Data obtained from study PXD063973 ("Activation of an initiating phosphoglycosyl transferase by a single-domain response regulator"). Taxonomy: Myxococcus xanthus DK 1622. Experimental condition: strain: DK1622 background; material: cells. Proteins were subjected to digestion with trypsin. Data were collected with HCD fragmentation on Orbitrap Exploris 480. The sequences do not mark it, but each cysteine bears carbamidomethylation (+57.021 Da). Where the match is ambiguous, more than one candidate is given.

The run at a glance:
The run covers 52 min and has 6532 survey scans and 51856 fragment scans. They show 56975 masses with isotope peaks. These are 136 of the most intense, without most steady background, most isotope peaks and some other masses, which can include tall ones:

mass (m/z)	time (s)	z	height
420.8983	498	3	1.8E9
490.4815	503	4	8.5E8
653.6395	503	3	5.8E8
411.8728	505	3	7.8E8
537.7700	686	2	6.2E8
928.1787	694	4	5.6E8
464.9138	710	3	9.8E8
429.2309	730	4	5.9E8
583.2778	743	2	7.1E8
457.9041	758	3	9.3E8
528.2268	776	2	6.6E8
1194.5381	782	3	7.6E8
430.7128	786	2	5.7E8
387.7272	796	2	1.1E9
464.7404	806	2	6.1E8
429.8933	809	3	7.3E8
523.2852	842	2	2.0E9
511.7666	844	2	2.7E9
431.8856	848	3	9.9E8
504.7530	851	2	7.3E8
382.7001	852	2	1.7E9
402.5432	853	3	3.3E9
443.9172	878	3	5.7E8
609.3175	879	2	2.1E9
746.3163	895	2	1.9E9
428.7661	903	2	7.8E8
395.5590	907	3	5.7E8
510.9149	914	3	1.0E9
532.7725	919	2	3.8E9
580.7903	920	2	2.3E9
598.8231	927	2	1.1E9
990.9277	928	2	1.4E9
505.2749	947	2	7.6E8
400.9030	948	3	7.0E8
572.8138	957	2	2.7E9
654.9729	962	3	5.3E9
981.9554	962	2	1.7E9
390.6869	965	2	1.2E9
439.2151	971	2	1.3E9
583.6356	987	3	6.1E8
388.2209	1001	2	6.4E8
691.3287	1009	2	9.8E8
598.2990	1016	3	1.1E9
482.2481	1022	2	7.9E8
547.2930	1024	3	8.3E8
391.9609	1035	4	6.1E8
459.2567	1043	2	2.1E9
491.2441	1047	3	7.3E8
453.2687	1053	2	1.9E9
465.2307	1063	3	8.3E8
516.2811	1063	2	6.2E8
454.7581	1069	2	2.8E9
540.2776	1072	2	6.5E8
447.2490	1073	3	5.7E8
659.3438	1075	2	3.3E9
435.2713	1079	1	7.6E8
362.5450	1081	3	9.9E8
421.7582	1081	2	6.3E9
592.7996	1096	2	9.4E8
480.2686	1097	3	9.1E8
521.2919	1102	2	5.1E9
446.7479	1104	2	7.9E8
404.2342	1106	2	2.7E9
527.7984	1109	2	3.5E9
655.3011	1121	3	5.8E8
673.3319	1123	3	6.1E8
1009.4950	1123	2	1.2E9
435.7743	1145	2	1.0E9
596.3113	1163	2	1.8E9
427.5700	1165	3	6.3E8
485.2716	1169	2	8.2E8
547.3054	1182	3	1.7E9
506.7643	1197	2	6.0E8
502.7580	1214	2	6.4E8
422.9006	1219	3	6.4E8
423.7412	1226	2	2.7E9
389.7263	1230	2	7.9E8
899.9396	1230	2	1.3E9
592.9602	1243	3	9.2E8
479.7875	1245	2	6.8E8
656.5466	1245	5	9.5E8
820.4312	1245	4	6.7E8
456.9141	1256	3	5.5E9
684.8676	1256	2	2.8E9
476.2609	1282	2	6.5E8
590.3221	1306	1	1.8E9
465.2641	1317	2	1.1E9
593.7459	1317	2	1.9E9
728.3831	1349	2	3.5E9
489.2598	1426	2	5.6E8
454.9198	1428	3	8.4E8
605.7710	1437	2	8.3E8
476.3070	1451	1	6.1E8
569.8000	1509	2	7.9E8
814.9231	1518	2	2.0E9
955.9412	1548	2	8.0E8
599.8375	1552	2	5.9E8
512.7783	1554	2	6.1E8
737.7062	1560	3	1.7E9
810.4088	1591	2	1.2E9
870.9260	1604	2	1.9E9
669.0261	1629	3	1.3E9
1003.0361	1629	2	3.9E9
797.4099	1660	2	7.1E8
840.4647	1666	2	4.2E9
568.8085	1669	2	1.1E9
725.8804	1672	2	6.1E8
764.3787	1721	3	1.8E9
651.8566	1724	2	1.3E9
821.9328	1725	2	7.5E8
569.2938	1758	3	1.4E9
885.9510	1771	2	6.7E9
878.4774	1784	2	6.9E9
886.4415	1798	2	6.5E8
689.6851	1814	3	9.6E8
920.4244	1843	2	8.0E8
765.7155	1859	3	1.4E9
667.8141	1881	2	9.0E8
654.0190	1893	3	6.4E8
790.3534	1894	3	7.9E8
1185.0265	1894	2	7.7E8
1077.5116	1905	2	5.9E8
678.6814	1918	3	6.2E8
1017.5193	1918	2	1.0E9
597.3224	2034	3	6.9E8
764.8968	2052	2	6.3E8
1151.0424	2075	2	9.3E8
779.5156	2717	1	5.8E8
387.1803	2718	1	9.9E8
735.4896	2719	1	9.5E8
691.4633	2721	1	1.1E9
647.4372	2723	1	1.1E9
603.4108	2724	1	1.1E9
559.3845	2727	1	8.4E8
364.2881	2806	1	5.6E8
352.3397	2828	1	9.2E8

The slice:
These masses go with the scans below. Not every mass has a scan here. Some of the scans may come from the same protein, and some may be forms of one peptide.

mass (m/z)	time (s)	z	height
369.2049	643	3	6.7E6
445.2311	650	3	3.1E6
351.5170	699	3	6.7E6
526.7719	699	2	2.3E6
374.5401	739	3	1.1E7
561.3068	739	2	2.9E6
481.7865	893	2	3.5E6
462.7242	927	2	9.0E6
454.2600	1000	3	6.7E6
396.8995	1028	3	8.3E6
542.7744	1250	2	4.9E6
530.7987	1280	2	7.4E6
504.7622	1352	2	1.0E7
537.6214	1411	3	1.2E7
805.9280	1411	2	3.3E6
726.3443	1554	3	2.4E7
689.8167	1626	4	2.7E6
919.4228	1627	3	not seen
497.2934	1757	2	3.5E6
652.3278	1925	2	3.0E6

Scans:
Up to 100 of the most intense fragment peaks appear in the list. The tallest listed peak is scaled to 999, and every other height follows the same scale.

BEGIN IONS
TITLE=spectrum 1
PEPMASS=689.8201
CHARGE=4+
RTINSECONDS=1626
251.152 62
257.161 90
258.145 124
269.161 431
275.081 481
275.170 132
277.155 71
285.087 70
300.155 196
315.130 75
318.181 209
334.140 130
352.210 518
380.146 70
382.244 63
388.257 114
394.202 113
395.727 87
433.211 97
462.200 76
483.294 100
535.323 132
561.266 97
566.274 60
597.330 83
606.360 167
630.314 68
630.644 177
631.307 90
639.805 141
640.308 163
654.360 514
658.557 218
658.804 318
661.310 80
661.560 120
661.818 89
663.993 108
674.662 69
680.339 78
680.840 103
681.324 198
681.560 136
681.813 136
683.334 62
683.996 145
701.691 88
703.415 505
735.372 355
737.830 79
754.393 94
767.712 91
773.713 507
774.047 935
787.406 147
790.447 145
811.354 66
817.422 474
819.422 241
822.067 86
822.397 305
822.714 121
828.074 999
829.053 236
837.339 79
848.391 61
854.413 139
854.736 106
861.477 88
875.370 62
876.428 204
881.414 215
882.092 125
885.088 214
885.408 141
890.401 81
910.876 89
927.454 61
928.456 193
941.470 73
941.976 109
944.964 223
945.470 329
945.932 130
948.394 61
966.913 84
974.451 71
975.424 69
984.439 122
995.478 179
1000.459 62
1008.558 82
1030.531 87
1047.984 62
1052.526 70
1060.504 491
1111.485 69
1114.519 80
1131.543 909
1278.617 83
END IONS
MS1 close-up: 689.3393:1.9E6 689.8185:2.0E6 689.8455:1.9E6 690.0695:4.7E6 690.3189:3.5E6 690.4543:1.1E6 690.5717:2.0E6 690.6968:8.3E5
Candidates:
- NCYDTLTHDEERDVFASPAFLQK [99%]
From: 3-hydroxyacyl-CoA dehydrogenase (MXAN_5136, Q1D233)
Peak labels: y21+++ = 828.074 | y20+++ isotope = 774.047 | y6++ = 352.210 | y20+++ = 773.713 | y6+ = 703.415 | b2+ = 275.081 | y19+++ = 735.372 | y16++ isotope = 945.470 | y16++ = 944.964 | y22+++ = 881.414 | internal-VFA = 318.181 | y15++ = 876.428 | y17++ = 995.478 | y5+ = 606.360 | y7+ = 790.447 | y2+ = 275.170 | y4+ = 535.323 | y2-NH3+ = 258.145 | y22++++ isotope = 661.560 | y3+ = 388.257 | y17+++ = 663.993 | internal-DVFA = 433.211 | y13++ = 754.393 | y2-H2O+ = 257.161 | y8+ = 861.477 | y18+++ = 701.691 | y7++ = 395.727 | y9+ = 1008.558 | y22++++ = 661.310 | internal-YDT = 380.146 | b19++ = 1111.485 | y16+++ = 630.314 | b15++ = 948.394

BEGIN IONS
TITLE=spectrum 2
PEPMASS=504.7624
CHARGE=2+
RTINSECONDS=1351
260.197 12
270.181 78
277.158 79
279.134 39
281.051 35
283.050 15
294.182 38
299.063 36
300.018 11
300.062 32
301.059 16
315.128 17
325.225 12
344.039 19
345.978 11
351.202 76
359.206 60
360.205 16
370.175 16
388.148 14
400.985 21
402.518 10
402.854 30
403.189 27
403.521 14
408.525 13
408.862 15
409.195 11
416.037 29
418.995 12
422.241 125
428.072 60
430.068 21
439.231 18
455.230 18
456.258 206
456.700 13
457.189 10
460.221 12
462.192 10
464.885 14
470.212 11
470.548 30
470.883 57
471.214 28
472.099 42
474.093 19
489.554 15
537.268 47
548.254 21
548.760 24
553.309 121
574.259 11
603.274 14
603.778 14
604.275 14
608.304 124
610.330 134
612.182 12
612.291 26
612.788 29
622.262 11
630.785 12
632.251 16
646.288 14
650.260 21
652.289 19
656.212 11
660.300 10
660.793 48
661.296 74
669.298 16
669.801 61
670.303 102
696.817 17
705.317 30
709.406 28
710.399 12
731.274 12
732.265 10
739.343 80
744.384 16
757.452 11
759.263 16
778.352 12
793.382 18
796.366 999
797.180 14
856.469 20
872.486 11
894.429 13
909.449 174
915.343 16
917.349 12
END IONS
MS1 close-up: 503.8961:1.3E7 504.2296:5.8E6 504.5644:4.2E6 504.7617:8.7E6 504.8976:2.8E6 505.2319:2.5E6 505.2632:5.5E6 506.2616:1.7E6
Candidates:
- VLGMADAGFK [99%]
From: 3-hydroxyacyl-CoA dehydrogenase (MXAN_5136, Q1D233)
Peak labels: y8+ = 796.366 | y9+ = 909.449 | y4+ = 422.241 | y6+ = 608.304 | y7+ = 739.343 | y2-NH3+ = 277.158 | b3+ = 270.181 | y3+ = 351.202 | y5+ = 537.268 | y2+ = 294.182 | y9++ = 455.230 | internal-ADAG = 315.128 | y7++ = 370.175 | y8-H2O+ = 778.352

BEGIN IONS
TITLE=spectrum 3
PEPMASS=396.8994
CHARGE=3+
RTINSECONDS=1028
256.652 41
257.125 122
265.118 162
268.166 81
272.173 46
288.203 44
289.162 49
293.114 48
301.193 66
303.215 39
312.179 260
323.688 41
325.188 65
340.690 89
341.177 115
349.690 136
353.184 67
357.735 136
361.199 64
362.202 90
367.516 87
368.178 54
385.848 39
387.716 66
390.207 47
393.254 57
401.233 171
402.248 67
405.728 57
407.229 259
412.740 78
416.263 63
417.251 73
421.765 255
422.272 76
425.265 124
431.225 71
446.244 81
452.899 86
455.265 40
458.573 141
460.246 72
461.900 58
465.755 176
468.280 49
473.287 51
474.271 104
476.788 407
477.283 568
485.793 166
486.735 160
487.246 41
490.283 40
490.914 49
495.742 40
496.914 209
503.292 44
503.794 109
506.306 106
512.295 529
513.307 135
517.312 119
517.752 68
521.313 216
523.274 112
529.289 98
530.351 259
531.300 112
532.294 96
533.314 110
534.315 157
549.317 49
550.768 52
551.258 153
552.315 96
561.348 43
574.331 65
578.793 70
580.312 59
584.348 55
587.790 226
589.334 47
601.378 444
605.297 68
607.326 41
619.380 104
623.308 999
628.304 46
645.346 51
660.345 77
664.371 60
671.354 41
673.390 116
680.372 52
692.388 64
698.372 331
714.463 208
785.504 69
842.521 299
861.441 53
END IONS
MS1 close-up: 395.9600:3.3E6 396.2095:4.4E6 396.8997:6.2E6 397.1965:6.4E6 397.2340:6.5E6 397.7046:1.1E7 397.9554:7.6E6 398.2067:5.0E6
Candidates:
- FAQGALANLRK [99%]
From: 3-hydroxyacyl-CoA dehydrogenase (MXAN_5136, Q1D233)
Peak labels: y9-NH3++ = 477.283 | y5+ = 601.378 | y8+ = 842.521 | y8++ = 421.765 | y10++ = 521.313 | y6+ = 714.463 | y9++ = 485.793 | y6++ = 357.735 | internal-AQG = 257.125 | y7+ = 785.504 | y5++ = 301.193 | y7++ = 393.254 | y5-NH3+ = 584.348 | y2+ = 303.215
Probably co-isolated: AQEYWSIHR/3 at m/z 397.20, with y2+ = 312.179 | y3+ = 425.265 | y4+ = 512.295 | y5+ = 698.372 | y6+ = 861.441

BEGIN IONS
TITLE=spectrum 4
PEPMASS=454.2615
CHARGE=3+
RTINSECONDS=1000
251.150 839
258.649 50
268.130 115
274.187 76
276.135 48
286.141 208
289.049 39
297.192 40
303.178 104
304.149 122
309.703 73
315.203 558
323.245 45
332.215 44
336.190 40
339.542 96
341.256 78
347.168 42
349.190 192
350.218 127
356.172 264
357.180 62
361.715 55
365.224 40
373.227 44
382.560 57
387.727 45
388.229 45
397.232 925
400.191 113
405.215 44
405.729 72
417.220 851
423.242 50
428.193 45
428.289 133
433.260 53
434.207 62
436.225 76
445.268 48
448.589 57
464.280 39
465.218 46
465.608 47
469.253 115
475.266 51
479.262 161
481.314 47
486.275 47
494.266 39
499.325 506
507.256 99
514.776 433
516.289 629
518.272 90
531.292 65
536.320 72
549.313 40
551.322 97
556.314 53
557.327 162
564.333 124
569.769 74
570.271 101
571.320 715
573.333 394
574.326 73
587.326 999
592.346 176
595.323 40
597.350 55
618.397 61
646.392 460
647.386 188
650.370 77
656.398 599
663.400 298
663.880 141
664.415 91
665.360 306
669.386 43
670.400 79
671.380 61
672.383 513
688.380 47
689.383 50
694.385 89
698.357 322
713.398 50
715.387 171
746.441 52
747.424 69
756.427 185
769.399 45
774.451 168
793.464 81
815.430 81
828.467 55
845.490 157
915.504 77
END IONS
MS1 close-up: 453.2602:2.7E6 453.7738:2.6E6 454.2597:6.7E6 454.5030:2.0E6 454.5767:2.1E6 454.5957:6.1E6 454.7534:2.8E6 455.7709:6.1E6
Candidates:
- KLVTGFQAVNQR [99%]
From: 3-hydroxyacyl-CoA dehydrogenase (MXAN_5136, Q1D233)
Peak labels: y5+ = 587.326 | y3+ = 417.220 | y4+ = 516.289 | b5+ = 499.325 | b6+ = 646.392 | y6-NH3+ = 698.357 | y6+ = 715.387 | b7+ = 774.451 | b8+ = 845.490 | y3-NH3+ = 400.191 | y2+ = 303.178 | b3+ = 341.256 | internal-TGFQ = 434.207 | a6+ = 618.397 | parent-NH3+++ = 448.589 | b8-NH3+ = 828.467 | y4++ = 258.649 | b5-H2O+ = 481.314 | b3-H2O+ = 323.245 | b7++ isotope = 388.229 | b7++ = 387.727 | internal-VTGF = 405.215
Probably co-isolated: LHVEIPAK/2 at m/z 453.77, with b2+ = 251.150 | y3+ = 315.203 | b3+ = 350.218 | y4+ = 428.289 | b4+ = 479.262 | y5+ = 557.327 | b5+ = 592.346 | y6+ = 656.398

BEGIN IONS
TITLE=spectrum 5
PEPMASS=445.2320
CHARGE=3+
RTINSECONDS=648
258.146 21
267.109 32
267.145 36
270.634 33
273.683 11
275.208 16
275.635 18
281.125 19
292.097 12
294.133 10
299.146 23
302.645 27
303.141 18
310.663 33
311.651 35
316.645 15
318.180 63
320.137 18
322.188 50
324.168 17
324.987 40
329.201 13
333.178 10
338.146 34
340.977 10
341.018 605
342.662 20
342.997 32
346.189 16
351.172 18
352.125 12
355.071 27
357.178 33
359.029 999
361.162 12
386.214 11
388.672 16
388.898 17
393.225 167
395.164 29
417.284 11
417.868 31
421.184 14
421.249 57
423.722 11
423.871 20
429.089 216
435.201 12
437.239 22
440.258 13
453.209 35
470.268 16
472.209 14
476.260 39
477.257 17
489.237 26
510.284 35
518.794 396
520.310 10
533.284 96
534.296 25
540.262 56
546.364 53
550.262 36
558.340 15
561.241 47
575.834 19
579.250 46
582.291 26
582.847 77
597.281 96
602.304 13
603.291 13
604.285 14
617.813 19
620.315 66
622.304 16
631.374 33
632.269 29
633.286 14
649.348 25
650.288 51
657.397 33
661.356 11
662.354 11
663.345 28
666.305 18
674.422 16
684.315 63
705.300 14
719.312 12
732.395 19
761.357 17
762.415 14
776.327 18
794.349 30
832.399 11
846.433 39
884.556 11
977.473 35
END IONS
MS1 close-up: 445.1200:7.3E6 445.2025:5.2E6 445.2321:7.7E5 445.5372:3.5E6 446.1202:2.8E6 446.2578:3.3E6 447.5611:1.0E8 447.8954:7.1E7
Candidates:
- VASVMNAEDKAAK [90%]
From: 3-hydroxyacyl-CoA dehydrogenase (MXAN_5136, Q1D233)
Peak labels: y8+ = 846.433 | b11-NH3++ = 550.262 | y9+ = 977.473 | y11++ = 582.291 | y9++ = 489.237 | b3+ = 258.146 | y12++ = 617.813 | y7+ = 732.395 | b6+ = 602.304 | y6+ = 661.356 | y8++ = 423.722 | y4+ = 417.284
Probably co-isolated: AEHGPSASGM(+15.99)AFR/3 at m/z 445.20, with y2+ = 322.188 | b3+ = 338.146 | y3+ = 393.225 | y4+ = 540.262 | y5+ = 597.281 | y6+ = 684.315 | b9+ = 794.349

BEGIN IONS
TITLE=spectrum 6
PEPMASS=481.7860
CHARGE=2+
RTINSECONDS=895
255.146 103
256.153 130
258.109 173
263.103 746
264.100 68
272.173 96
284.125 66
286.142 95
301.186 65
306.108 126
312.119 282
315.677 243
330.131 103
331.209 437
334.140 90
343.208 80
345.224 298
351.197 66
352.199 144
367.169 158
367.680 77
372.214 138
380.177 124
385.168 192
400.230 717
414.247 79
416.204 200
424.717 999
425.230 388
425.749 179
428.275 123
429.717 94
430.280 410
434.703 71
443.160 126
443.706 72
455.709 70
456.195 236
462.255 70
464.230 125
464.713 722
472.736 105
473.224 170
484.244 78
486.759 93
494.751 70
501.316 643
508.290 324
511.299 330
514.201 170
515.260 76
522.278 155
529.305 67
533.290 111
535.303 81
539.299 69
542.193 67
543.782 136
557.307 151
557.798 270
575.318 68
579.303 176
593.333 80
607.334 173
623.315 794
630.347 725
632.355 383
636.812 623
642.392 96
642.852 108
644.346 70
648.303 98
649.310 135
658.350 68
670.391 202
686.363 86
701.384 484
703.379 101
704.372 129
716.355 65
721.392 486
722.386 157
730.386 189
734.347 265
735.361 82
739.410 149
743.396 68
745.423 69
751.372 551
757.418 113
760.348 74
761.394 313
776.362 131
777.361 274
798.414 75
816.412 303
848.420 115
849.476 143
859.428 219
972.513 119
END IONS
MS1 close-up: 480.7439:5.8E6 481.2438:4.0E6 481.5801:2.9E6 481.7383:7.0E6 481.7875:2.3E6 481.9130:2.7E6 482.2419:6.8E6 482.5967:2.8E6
Candidates:
- IKQDLFAK [90%]
From: 3-hydroxyacyl-CoA dehydrogenase (MXAN_5136, Q1D233)
Peak labels: y6+ = 721.392 | y6-H2O++ = 352.199 | y7+ = 849.476 | y6-NH3+ = 704.372 | y6-H2O+ = 703.379 | y5+ = 593.333 | b6+ = 745.423 | y5-H2O+ = 575.318
Probably co-isolated: ASAVAALESKDPQR/3 at m/z 481.59, with y3+ = 400.230 | y4+ = 515.260 | y6+ = 730.386 | y7+ = 859.428 | y8+ = 972.513

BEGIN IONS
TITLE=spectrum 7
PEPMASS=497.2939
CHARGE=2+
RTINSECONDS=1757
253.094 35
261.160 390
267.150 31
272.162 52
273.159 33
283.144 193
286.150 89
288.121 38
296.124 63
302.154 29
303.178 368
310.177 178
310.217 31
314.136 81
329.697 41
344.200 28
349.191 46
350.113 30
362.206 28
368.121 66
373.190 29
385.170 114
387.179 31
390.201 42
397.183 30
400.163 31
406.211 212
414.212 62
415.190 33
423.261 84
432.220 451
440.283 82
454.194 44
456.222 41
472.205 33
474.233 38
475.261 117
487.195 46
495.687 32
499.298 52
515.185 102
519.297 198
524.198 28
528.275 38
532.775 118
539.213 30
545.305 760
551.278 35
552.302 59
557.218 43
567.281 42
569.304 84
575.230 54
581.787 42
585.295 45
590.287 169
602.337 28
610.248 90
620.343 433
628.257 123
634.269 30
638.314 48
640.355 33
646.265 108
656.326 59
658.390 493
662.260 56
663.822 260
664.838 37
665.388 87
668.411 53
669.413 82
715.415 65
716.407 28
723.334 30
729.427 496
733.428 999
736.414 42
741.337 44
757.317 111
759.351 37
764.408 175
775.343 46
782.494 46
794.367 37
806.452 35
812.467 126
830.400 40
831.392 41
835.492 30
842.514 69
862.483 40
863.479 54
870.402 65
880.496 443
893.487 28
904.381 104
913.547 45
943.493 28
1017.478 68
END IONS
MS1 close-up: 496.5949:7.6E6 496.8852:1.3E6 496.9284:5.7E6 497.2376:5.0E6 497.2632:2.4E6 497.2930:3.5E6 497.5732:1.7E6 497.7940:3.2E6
Candidates:
- IFLTIGMAK [99%]
From: 3-hydroxyacyl-CoA dehydrogenase (MXAN_5136, Q1D233)
Peak labels: y7+ = 733.428 | y8+ = 880.496 | y6+ = 620.343 | b2+ = 261.160 | y4+ = 406.211 | y5+ = 519.297 | y7-H2O+ = 715.415 | internal-TIG = 272.162 | y3+ = 349.191 | y8-H2O+ = 862.483 | internal-IGMA = 373.190 | internal-IGM = 302.154 | y7-NH3+ = 716.407 | internal-FLT-H2O = 344.200 | y6-H2O+ = 602.337 | internal-FLT = 362.206
Probably co-isolated: SSSPSEALALLEQR/3 at m/z 496.59, with y2+ = 303.178 | y3+ = 432.220 | y4+ = 545.305 | b6+ = 575.230 | b7+ = 646.265 | y5+ = 658.390 | y6+ = 729.427 | b8+ = 759.351 | y7+ = 842.514 | y8+ = 913.547

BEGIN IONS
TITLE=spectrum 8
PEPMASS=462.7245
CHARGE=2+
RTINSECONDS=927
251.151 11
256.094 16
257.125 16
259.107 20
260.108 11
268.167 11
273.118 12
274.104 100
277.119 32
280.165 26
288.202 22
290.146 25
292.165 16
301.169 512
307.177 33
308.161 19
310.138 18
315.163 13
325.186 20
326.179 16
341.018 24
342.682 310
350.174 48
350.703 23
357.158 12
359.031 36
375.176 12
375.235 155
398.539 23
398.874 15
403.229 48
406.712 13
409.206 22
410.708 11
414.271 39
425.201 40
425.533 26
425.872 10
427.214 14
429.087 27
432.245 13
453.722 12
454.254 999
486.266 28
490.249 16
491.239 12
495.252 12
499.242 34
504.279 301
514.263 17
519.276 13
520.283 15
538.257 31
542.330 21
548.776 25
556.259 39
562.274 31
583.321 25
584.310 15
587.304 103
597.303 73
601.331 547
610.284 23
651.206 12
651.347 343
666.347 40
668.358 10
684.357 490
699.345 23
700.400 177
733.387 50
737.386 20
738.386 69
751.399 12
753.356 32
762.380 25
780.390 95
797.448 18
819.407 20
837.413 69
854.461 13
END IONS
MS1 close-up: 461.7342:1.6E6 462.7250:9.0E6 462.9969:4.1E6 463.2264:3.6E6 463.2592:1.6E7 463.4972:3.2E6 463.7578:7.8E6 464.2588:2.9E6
Candidates:
- SGEFESIR [99%]
From: 3-hydroxyacyl-CoA dehydrogenase (MXAN_5136, Q1D233)
Peak labels: y5+ = 651.347 | y4+ = 504.279 | y3+ = 375.235 | b3+ = 274.104 | y6+ = 780.390 | y7+ = 837.413 | y4-H2O+ = 486.266 | y6-H2O+ = 762.380 | y2+ = 288.202 | y7-H2O+ = 819.407 | b3-H2O+ = 256.094 | y5++ = 326.179 | parent-H2O++ = 453.722
Probably co-isolated: QPVPTLDR/2 at m/z 463.26, with y2+ = 290.146 | b3+ = 325.186 | y3+ = 403.229 | y5+ = 601.331 | y6+ = 700.400 | b7+ = 751.399 | y7+ = 797.448

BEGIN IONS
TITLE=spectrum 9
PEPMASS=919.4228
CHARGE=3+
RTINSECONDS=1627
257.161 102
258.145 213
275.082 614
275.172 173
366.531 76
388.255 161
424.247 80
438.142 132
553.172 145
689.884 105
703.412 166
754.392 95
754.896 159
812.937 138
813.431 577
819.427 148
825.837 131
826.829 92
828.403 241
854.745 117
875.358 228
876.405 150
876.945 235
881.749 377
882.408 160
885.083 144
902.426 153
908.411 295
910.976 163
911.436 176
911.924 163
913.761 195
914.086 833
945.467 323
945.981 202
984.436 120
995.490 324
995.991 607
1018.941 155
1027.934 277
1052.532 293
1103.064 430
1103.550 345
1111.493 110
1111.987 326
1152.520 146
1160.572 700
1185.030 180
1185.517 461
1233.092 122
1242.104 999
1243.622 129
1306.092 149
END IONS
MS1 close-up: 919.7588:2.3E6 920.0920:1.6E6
The same neutral mass as scan 1, in a different charge state and at about the same time. The peaks in common include that scan's b2+, b19++, y2+, y3+, y6+, y13++ and y17++.
Candidates:
- NCYDTLTHDEERDVFASPAFLQK [90%]
From: 3-hydroxyacyl-CoA dehydrogenase (MXAN_5136, Q1D233)
Peak labels: b2+ = 275.082 | y17++ isotope = 995.991 | y17++ = 995.490 | y2-NH3+ = 258.145 | parent-NH3+++ = 913.761 | b20++ = 1185.030 | y2+ = 275.172 | y6+ = 703.412 | y3+ = 388.255 | y13++ isotope = 754.896 | b4+ = 553.172 | b3+ = 438.142 | y21-NH3++ = 1233.092 | b19++ = 1111.493 | y12++ = 689.884 | y2-H2O+ = 257.161 | y13++ = 754.392

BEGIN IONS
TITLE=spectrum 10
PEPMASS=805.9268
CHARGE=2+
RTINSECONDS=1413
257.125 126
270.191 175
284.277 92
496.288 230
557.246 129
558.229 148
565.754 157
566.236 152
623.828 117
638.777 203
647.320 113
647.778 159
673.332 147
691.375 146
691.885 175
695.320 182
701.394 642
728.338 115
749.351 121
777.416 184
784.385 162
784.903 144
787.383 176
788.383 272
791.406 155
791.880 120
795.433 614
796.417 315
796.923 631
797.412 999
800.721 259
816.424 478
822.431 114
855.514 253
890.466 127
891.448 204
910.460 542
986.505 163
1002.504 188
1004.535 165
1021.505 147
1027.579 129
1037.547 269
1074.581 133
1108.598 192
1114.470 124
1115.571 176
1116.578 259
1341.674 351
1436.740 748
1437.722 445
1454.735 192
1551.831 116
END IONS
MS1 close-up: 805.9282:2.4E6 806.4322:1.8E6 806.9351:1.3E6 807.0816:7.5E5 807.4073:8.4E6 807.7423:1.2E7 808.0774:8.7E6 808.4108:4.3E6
Candidates:
- RIPEIADDVVNVDR [99%]
From: 3-hydroxyacyl-CoA dehydrogenase (MXAN_5136, Q1D233)
Peak labels: parent-NH3++ = 797.412 | b13+ = 1436.740 | y6+ = 701.394 | parent-H2O++ = 796.923 | b7+ = 795.433 | b8+ = 910.460 | y7+ = 816.424 | y13-NH3+ = 1437.722 | y12+ = 1341.674 | b4+ = 496.288 | y13+ = 1454.735 | b10+ = 1108.598 | y9+ = 1002.504 | b7-H2O+ = 777.416 | y10+ = 1115.571 | b2+ = 270.191

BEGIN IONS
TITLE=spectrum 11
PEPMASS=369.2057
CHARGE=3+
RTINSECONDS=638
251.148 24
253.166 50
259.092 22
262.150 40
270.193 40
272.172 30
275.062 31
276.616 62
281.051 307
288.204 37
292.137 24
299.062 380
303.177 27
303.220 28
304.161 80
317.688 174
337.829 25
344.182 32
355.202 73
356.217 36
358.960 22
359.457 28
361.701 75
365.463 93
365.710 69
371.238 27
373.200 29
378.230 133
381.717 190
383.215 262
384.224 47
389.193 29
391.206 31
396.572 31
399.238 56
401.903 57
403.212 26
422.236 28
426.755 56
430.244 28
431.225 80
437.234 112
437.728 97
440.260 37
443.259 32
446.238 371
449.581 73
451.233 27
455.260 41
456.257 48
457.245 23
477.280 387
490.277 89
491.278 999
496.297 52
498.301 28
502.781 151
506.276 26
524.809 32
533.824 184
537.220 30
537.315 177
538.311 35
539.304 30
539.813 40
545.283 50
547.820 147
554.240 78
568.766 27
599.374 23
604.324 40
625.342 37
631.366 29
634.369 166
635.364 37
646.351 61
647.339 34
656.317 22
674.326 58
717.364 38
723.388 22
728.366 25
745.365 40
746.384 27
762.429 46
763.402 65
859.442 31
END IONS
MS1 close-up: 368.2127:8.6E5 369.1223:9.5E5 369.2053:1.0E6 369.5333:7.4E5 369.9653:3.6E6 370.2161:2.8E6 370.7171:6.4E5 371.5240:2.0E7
Candidates:
- TLEYRPQAK [98%]
From: 3-hydroxyacyl-CoA dehydrogenase (MXAN_5136, Q1D233)
Peak labels: y7++ = 446.238 | y6++ = 381.717 | y8++ = 502.781 | y7-H2O++ = 437.234 | y7-NH3++ = 437.728 | y6+ = 762.429 | y4+ = 443.259 | b3+ = 344.182 | y6-NH3++ = 373.200
Probably co-isolated: LREVTRPEIHAR/4 at m/z 369.97, with b2+ = 270.193 | y3+ = 383.215 | b3+ = 399.238 | y4+ = 496.297 | b4+ = 498.301 | y5+ = 625.342

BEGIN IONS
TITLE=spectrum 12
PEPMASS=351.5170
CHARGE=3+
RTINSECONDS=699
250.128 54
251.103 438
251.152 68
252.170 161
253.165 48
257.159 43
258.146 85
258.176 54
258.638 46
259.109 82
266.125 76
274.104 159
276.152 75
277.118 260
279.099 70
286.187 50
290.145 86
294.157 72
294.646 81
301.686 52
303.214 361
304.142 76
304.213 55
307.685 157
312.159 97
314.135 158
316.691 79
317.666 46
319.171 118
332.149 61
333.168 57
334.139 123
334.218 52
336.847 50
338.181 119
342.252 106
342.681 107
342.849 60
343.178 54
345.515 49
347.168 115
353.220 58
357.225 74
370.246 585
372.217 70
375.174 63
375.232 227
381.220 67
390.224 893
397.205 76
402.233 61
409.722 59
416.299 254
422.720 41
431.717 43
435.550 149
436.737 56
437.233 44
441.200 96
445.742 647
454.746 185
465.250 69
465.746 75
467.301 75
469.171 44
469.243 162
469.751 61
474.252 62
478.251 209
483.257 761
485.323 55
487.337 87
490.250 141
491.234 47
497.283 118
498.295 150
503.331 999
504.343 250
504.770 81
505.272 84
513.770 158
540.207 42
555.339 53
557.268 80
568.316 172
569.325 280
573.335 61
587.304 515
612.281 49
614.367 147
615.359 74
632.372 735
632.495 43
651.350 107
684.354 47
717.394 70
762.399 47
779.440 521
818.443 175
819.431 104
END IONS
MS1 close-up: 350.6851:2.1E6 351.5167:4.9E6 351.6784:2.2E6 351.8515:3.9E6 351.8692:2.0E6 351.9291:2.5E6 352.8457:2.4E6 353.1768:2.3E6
Relative to scan 8, the neutral mass is about 128.09 Da heavier. Shared peaks include scan 8's b3+. Moved by the same mass, divided by the ion's charge: that scan's y2+ to 416.299 (y3+ here), y3+ to 503.331 (y4+ here), y4+ to 632.372 (y5+ here), y5+ to 779.440 (y6+ here), y5++ to 390.224 (y6++ here).
Candidates:
- SGEFESIRK [99%]
From: 3-hydroxyacyl-CoA dehydrogenase (MXAN_5136, Q1D233)
Peak labels: y4+ = 503.331 | y6++ = 390.224 | y8++ = 483.257 | y5+ = 632.372 | y7-H2O++ = 445.742 | y6+ = 779.440 | y2+ = 303.214 | internal-EF = 277.118 | y3+ = 416.299 | y7++ = 454.746 | y4++ = 252.170 | b3+ = 274.104 | y5-H2O++ = 307.685 | y5-H2O+ = 614.367 | internal-GEF = 334.139 | internal-EF-H2O = 259.109 | y5++ = 316.691 | internal-SIR = 357.225 | y6-H2O++ = 381.220 | y8-H2O++ = 474.252 | y4-H2O+ = 485.323 | y2-NH3+ = 286.187 | parent-H2O+++ = 345.515
Probably co-isolated: KAGLPPDVEK/3 at m/z 351.87, with b3+ = 257.159 | b4+ = 370.246 | b5+ = 467.301 | y4+ = 490.250 | y5+ = 587.304 | y6+ = 684.354

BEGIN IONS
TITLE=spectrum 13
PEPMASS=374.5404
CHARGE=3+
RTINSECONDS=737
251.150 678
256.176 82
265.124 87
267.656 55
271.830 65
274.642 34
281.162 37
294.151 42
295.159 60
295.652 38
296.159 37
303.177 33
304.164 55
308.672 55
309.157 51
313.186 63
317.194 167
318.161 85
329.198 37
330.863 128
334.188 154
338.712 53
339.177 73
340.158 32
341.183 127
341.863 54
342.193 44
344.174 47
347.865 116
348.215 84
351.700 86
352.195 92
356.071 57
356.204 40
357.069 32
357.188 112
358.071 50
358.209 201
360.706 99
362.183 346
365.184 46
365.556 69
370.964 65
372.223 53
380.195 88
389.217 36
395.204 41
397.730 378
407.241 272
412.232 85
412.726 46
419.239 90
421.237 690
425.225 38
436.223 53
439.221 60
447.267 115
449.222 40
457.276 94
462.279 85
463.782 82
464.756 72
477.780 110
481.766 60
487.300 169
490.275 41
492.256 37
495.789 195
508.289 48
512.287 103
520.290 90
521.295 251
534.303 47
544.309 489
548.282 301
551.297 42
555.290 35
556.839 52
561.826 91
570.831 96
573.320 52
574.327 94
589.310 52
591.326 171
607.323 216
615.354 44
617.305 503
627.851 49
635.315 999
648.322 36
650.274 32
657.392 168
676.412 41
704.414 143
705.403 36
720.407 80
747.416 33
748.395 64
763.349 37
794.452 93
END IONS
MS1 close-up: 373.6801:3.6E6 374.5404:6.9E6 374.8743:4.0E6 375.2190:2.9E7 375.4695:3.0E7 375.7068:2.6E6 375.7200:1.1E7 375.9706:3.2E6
Candidates:
- VRYESLGAAR [99%]
From: 3-hydroxyacyl-CoA dehydrogenase (MXAN_5136, Q1D233)
Peak labels: b5+ = 635.315 | b5-H2O+ = 617.305 | b4+ = 548.282 | a5+ = 607.323 | y5+ = 487.300 | y3+ = 317.194 | y4-NH3+ = 357.188 | y6+ = 574.327 | y7++ = 352.195 | a4+ = 520.290 | b3+ = 419.239 | b5++ = 318.161 | b2+ = 256.176 | a6+ = 720.407 | b6+ = 748.395 | internal-LGAA = 313.186 | b5-H2O++ = 309.157 | y4-H2O+ = 356.204 | b4++ = 274.642
Probably co-isolated: HLEKPVHISVNPK/4 at m/z 375.22, with b2+ = 251.150 | y3+ = 358.209 | b3+ = 380.195 | y4+ = 457.276 | b4+ = 508.289 | y5+ = 544.309 | y6+ = 657.392 | y7+ = 794.452

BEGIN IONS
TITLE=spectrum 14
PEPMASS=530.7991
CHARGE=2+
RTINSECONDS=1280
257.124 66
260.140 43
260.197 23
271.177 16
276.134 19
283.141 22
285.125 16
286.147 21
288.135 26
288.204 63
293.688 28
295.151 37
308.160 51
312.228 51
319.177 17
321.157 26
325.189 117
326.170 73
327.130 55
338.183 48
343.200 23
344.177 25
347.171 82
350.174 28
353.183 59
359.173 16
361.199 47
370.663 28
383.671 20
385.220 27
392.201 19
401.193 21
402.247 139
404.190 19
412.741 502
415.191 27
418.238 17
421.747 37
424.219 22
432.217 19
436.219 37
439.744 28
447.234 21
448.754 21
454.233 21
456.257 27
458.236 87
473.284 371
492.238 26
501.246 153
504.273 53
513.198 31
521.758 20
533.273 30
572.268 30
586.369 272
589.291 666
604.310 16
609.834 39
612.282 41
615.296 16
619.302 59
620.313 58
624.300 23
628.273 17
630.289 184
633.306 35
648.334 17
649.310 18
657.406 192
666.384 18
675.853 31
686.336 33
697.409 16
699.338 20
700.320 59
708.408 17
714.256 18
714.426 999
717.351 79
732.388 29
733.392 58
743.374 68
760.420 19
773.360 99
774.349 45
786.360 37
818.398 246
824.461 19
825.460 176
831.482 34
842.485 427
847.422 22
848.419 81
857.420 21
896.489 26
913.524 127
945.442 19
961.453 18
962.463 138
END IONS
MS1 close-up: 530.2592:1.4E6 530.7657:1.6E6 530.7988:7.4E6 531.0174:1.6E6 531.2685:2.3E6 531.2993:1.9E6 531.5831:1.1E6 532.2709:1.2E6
Compared with scan 3, this peptide measures about 128.09 Da lighter. Shifted by that mass, divided by the ion's charge: scan 3's y5+ to 473.284 (y4+ here), y6+ to 586.369 (y5+ here), y6++ to 293.688 (y5++ here), y7+ to 657.406 (y6+ here), y8+ to 714.426 (y7+ here).
Candidates:
- FAQGALANLR [99%]
From: 3-hydroxyacyl-CoA dehydrogenase (MXAN_5136, Q1D233)
Peak labels: y7+ = 714.426 | y8+ = 842.485 | y4+ = 473.284 | y5+ = 586.369 | y6+ = 657.406 | y8-NH3+ = 825.460 | y3+ = 402.247 | y9+ = 913.524 | b3+ = 347.171 | internal-AQG = 257.124 | y2+ = 288.204 | y8++ = 421.747 | y5++ = 293.688 | y3-NH3+ = 385.220 | y4-NH3+ = 456.257 | y9-NH3+ = 896.489 | y9-NH3++ = 448.754 | b4+ = 404.190 | a3+ = 319.177 | y2-NH3+ = 271.177
Probably co-isolated: ELTQPMWR/2 at m/z 530.77, with y2+ = 361.199 | y3+ = 492.238 | y4+ = 589.291 | y5+ = 717.351 | y6+ = 818.398

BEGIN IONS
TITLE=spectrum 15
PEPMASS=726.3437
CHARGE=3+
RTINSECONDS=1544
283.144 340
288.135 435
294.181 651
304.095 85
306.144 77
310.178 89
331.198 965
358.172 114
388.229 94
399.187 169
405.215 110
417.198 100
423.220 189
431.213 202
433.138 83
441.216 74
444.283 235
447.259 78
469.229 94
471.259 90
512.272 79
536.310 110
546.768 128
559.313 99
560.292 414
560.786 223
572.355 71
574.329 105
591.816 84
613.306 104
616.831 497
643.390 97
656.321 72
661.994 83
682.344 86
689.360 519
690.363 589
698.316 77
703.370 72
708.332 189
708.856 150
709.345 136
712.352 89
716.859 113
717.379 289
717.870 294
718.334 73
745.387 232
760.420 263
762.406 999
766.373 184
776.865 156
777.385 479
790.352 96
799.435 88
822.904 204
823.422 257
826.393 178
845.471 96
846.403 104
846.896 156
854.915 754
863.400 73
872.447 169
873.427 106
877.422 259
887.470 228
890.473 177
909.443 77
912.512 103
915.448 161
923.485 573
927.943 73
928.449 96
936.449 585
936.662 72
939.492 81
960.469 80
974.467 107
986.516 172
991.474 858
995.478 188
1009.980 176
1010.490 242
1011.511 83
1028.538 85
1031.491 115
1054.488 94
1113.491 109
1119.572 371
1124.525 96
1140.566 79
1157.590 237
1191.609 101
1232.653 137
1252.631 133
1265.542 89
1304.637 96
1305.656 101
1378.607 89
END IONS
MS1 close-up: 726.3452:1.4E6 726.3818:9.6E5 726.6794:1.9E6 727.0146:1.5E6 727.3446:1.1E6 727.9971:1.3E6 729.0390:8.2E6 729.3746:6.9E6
Candidates:
- ASFYGVENGKDTYWDIPSK [99%]
From: 3-hydroxyacyl-CoA dehydrogenase (MXAN_5136, Q1D233)
Peak labels: y3+ = 331.198 | y8-H2O+ = 991.474 | y15++ = 854.915 | y16++ = 936.449 | b3-H2O+ = 288.135 | y17++ isotope = 1010.490 | y4+ = 444.283 | y6+ = 745.387 | y14++ = 826.393 | y17++ = 1009.980 | y13++ = 776.865 | y10+ = 1252.631 | y15-NH3++ = 846.403 | y5+ = 559.313 | y16-NH3++ isotope = 928.449 | y9+ = 1124.525 | y12++ = 712.352 | b3+ = 306.144 | y16-NH3++ = 927.943

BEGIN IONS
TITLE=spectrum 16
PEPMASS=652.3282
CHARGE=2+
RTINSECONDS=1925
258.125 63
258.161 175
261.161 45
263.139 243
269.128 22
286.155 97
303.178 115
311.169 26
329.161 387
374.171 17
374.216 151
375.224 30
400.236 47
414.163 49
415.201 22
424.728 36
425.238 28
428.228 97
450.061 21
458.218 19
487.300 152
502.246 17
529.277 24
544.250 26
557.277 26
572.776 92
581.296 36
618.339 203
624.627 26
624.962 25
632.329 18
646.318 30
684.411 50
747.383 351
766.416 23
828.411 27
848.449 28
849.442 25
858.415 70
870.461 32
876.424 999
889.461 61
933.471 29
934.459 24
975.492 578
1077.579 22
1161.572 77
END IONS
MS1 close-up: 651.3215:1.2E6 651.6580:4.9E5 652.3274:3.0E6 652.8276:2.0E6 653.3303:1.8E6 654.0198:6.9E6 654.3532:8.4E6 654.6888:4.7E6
Candidates:
- AAWVEEMLAAGR [99%]
From: 3-hydroxyacyl-CoA dehydrogenase (MXAN_5136, Q1D233)
Peak labels: y8+ = 876.424 | y9+ = 975.492 | b3+ = 329.161 | y7+ = 747.383 | y6+ = 618.339 | y5+ = 487.300 | y4+ = 374.216 | y3+ = 303.178 | y3-NH3+ = 286.155 | b4+ = 428.228 | y10-NH3++ = 572.776 | y10+ = 1161.572 | y8-H2O+ = 858.415 | internal-AW = 258.125 | a4+ = 400.236 | y10++ = 581.296 | b5+ = 557.277 | a5+ = 529.277 | internal-WVE = 415.201

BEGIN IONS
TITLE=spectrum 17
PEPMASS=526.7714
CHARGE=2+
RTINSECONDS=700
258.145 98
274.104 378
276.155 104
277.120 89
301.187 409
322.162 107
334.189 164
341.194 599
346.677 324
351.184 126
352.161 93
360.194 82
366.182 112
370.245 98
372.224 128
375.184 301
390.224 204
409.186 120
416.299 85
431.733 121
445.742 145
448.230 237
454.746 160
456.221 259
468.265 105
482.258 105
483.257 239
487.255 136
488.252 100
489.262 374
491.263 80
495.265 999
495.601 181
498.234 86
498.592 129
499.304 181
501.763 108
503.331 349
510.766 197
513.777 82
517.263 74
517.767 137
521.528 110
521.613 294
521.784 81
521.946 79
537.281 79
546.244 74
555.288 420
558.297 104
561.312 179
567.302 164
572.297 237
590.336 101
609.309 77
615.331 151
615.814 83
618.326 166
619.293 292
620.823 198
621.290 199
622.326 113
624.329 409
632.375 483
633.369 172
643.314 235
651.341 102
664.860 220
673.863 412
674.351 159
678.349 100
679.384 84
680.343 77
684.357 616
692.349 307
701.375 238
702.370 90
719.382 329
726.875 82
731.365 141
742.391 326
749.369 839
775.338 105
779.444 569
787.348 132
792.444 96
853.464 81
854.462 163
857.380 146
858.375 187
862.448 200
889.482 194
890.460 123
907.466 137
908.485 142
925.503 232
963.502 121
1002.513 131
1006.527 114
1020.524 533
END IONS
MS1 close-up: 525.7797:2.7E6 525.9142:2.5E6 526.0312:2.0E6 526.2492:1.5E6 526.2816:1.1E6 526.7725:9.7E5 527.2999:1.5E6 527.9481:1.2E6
Same neutral mass as scan 12, in a different charge state and at about the same time. Recurring here: scan 12's b3+, y3+, y4+, y5+, y6+, y6++, y7++ and y8++.
Candidates:
- SGEFESIRK [90%]
From: 3-hydroxyacyl-CoA dehydrogenase (MXAN_5136, Q1D233)
Peak labels: y6+ = 779.444 | y5+ = 632.375 | b3+ = 274.104 | y4+ = 503.331 | y8++ = 483.257 | y6++ = 390.224 | y7++ = 454.746 | y7-H2O++ = 445.742 | y7+ = 908.485 | parent-H2O++ = 517.767 | y3+ = 416.299
Probably co-isolated: KAGLPPDVEK/2 at m/z 527.30, with y2+ = 276.155 | b4+ = 370.245 | b7+ = 679.384 | y6+ = 684.357 | y8+ = 854.462 | y9+ = 925.503

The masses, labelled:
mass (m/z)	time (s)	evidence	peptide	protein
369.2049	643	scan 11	TLEYRPQAK	3-hydroxyacyl-CoA dehydrogenase (Q1D233)
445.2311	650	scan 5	VASVMNAEDKAAK	3-hydroxyacyl-CoA dehydrogenase (Q1D233)
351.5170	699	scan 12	SGEFESIRK	3-hydroxyacyl-CoA dehydrogenase (Q1D233)
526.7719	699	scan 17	SGEFESIRK	3-hydroxyacyl-CoA dehydrogenase (Q1D233)
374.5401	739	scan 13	VRYESLGAAR	3-hydroxyacyl-CoA dehydrogenase (Q1D233)
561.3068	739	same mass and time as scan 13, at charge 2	VRYESLGAAR	3-hydroxyacyl-CoA dehydrogenase (Q1D233)
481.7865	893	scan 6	IKQDLFAK	3-hydroxyacyl-CoA dehydrogenase (Q1D233)
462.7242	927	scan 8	SGEFESIR	3-hydroxyacyl-CoA dehydrogenase (Q1D233)
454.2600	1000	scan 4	KLVTGFQAVNQR	3-hydroxyacyl-CoA dehydrogenase (Q1D233)
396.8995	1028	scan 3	FAQGALANLRK	3-hydroxyacyl-CoA dehydrogenase (Q1D233)
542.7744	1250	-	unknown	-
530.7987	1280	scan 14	FAQGALANLR	3-hydroxyacyl-CoA dehydrogenase (Q1D233)
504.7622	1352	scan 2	VLGMADAGFK	3-hydroxyacyl-CoA dehydrogenase (Q1D233)
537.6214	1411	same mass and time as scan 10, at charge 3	RIPEIADDVVNVDR	3-hydroxyacyl-CoA dehydrogenase (Q1D233)
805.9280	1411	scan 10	RIPEIADDVVNVDR	3-hydroxyacyl-CoA dehydrogenase (Q1D233)
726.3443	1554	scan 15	ASFYGVENGKDTYWDIPSK	3-hydroxyacyl-CoA dehydrogenase (Q1D233)
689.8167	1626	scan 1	NCYDTLTHDEERDVFASPAFLQK	3-hydroxyacyl-CoA dehydrogenase (Q1D233)
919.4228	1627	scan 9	NCYDTLTHDEERDVFASPAFLQK	3-hydroxyacyl-CoA dehydrogenase (Q1D233)
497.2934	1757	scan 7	IFLTIGMAK	3-hydroxyacyl-CoA dehydrogenase (Q1D233)
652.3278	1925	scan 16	AAWVEEMLAAGR	3-hydroxyacyl-CoA dehydrogenase (Q1D233)

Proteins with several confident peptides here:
- Scans 1, 2, 3, 4, 5, 6, 7, 8, 9, 10, 11, 12, 13, 14, 15, 16 and 17: 15 peptides of 3-hydroxyacyl-CoA dehydrogenase (MXAN_5136, Q1D233). These scans cover residues 56-66, 109-116, 263-285, 315-333, 342-354, 370-383, 419-449, 546-565, 645-653 and 688-697 of its 792 residues.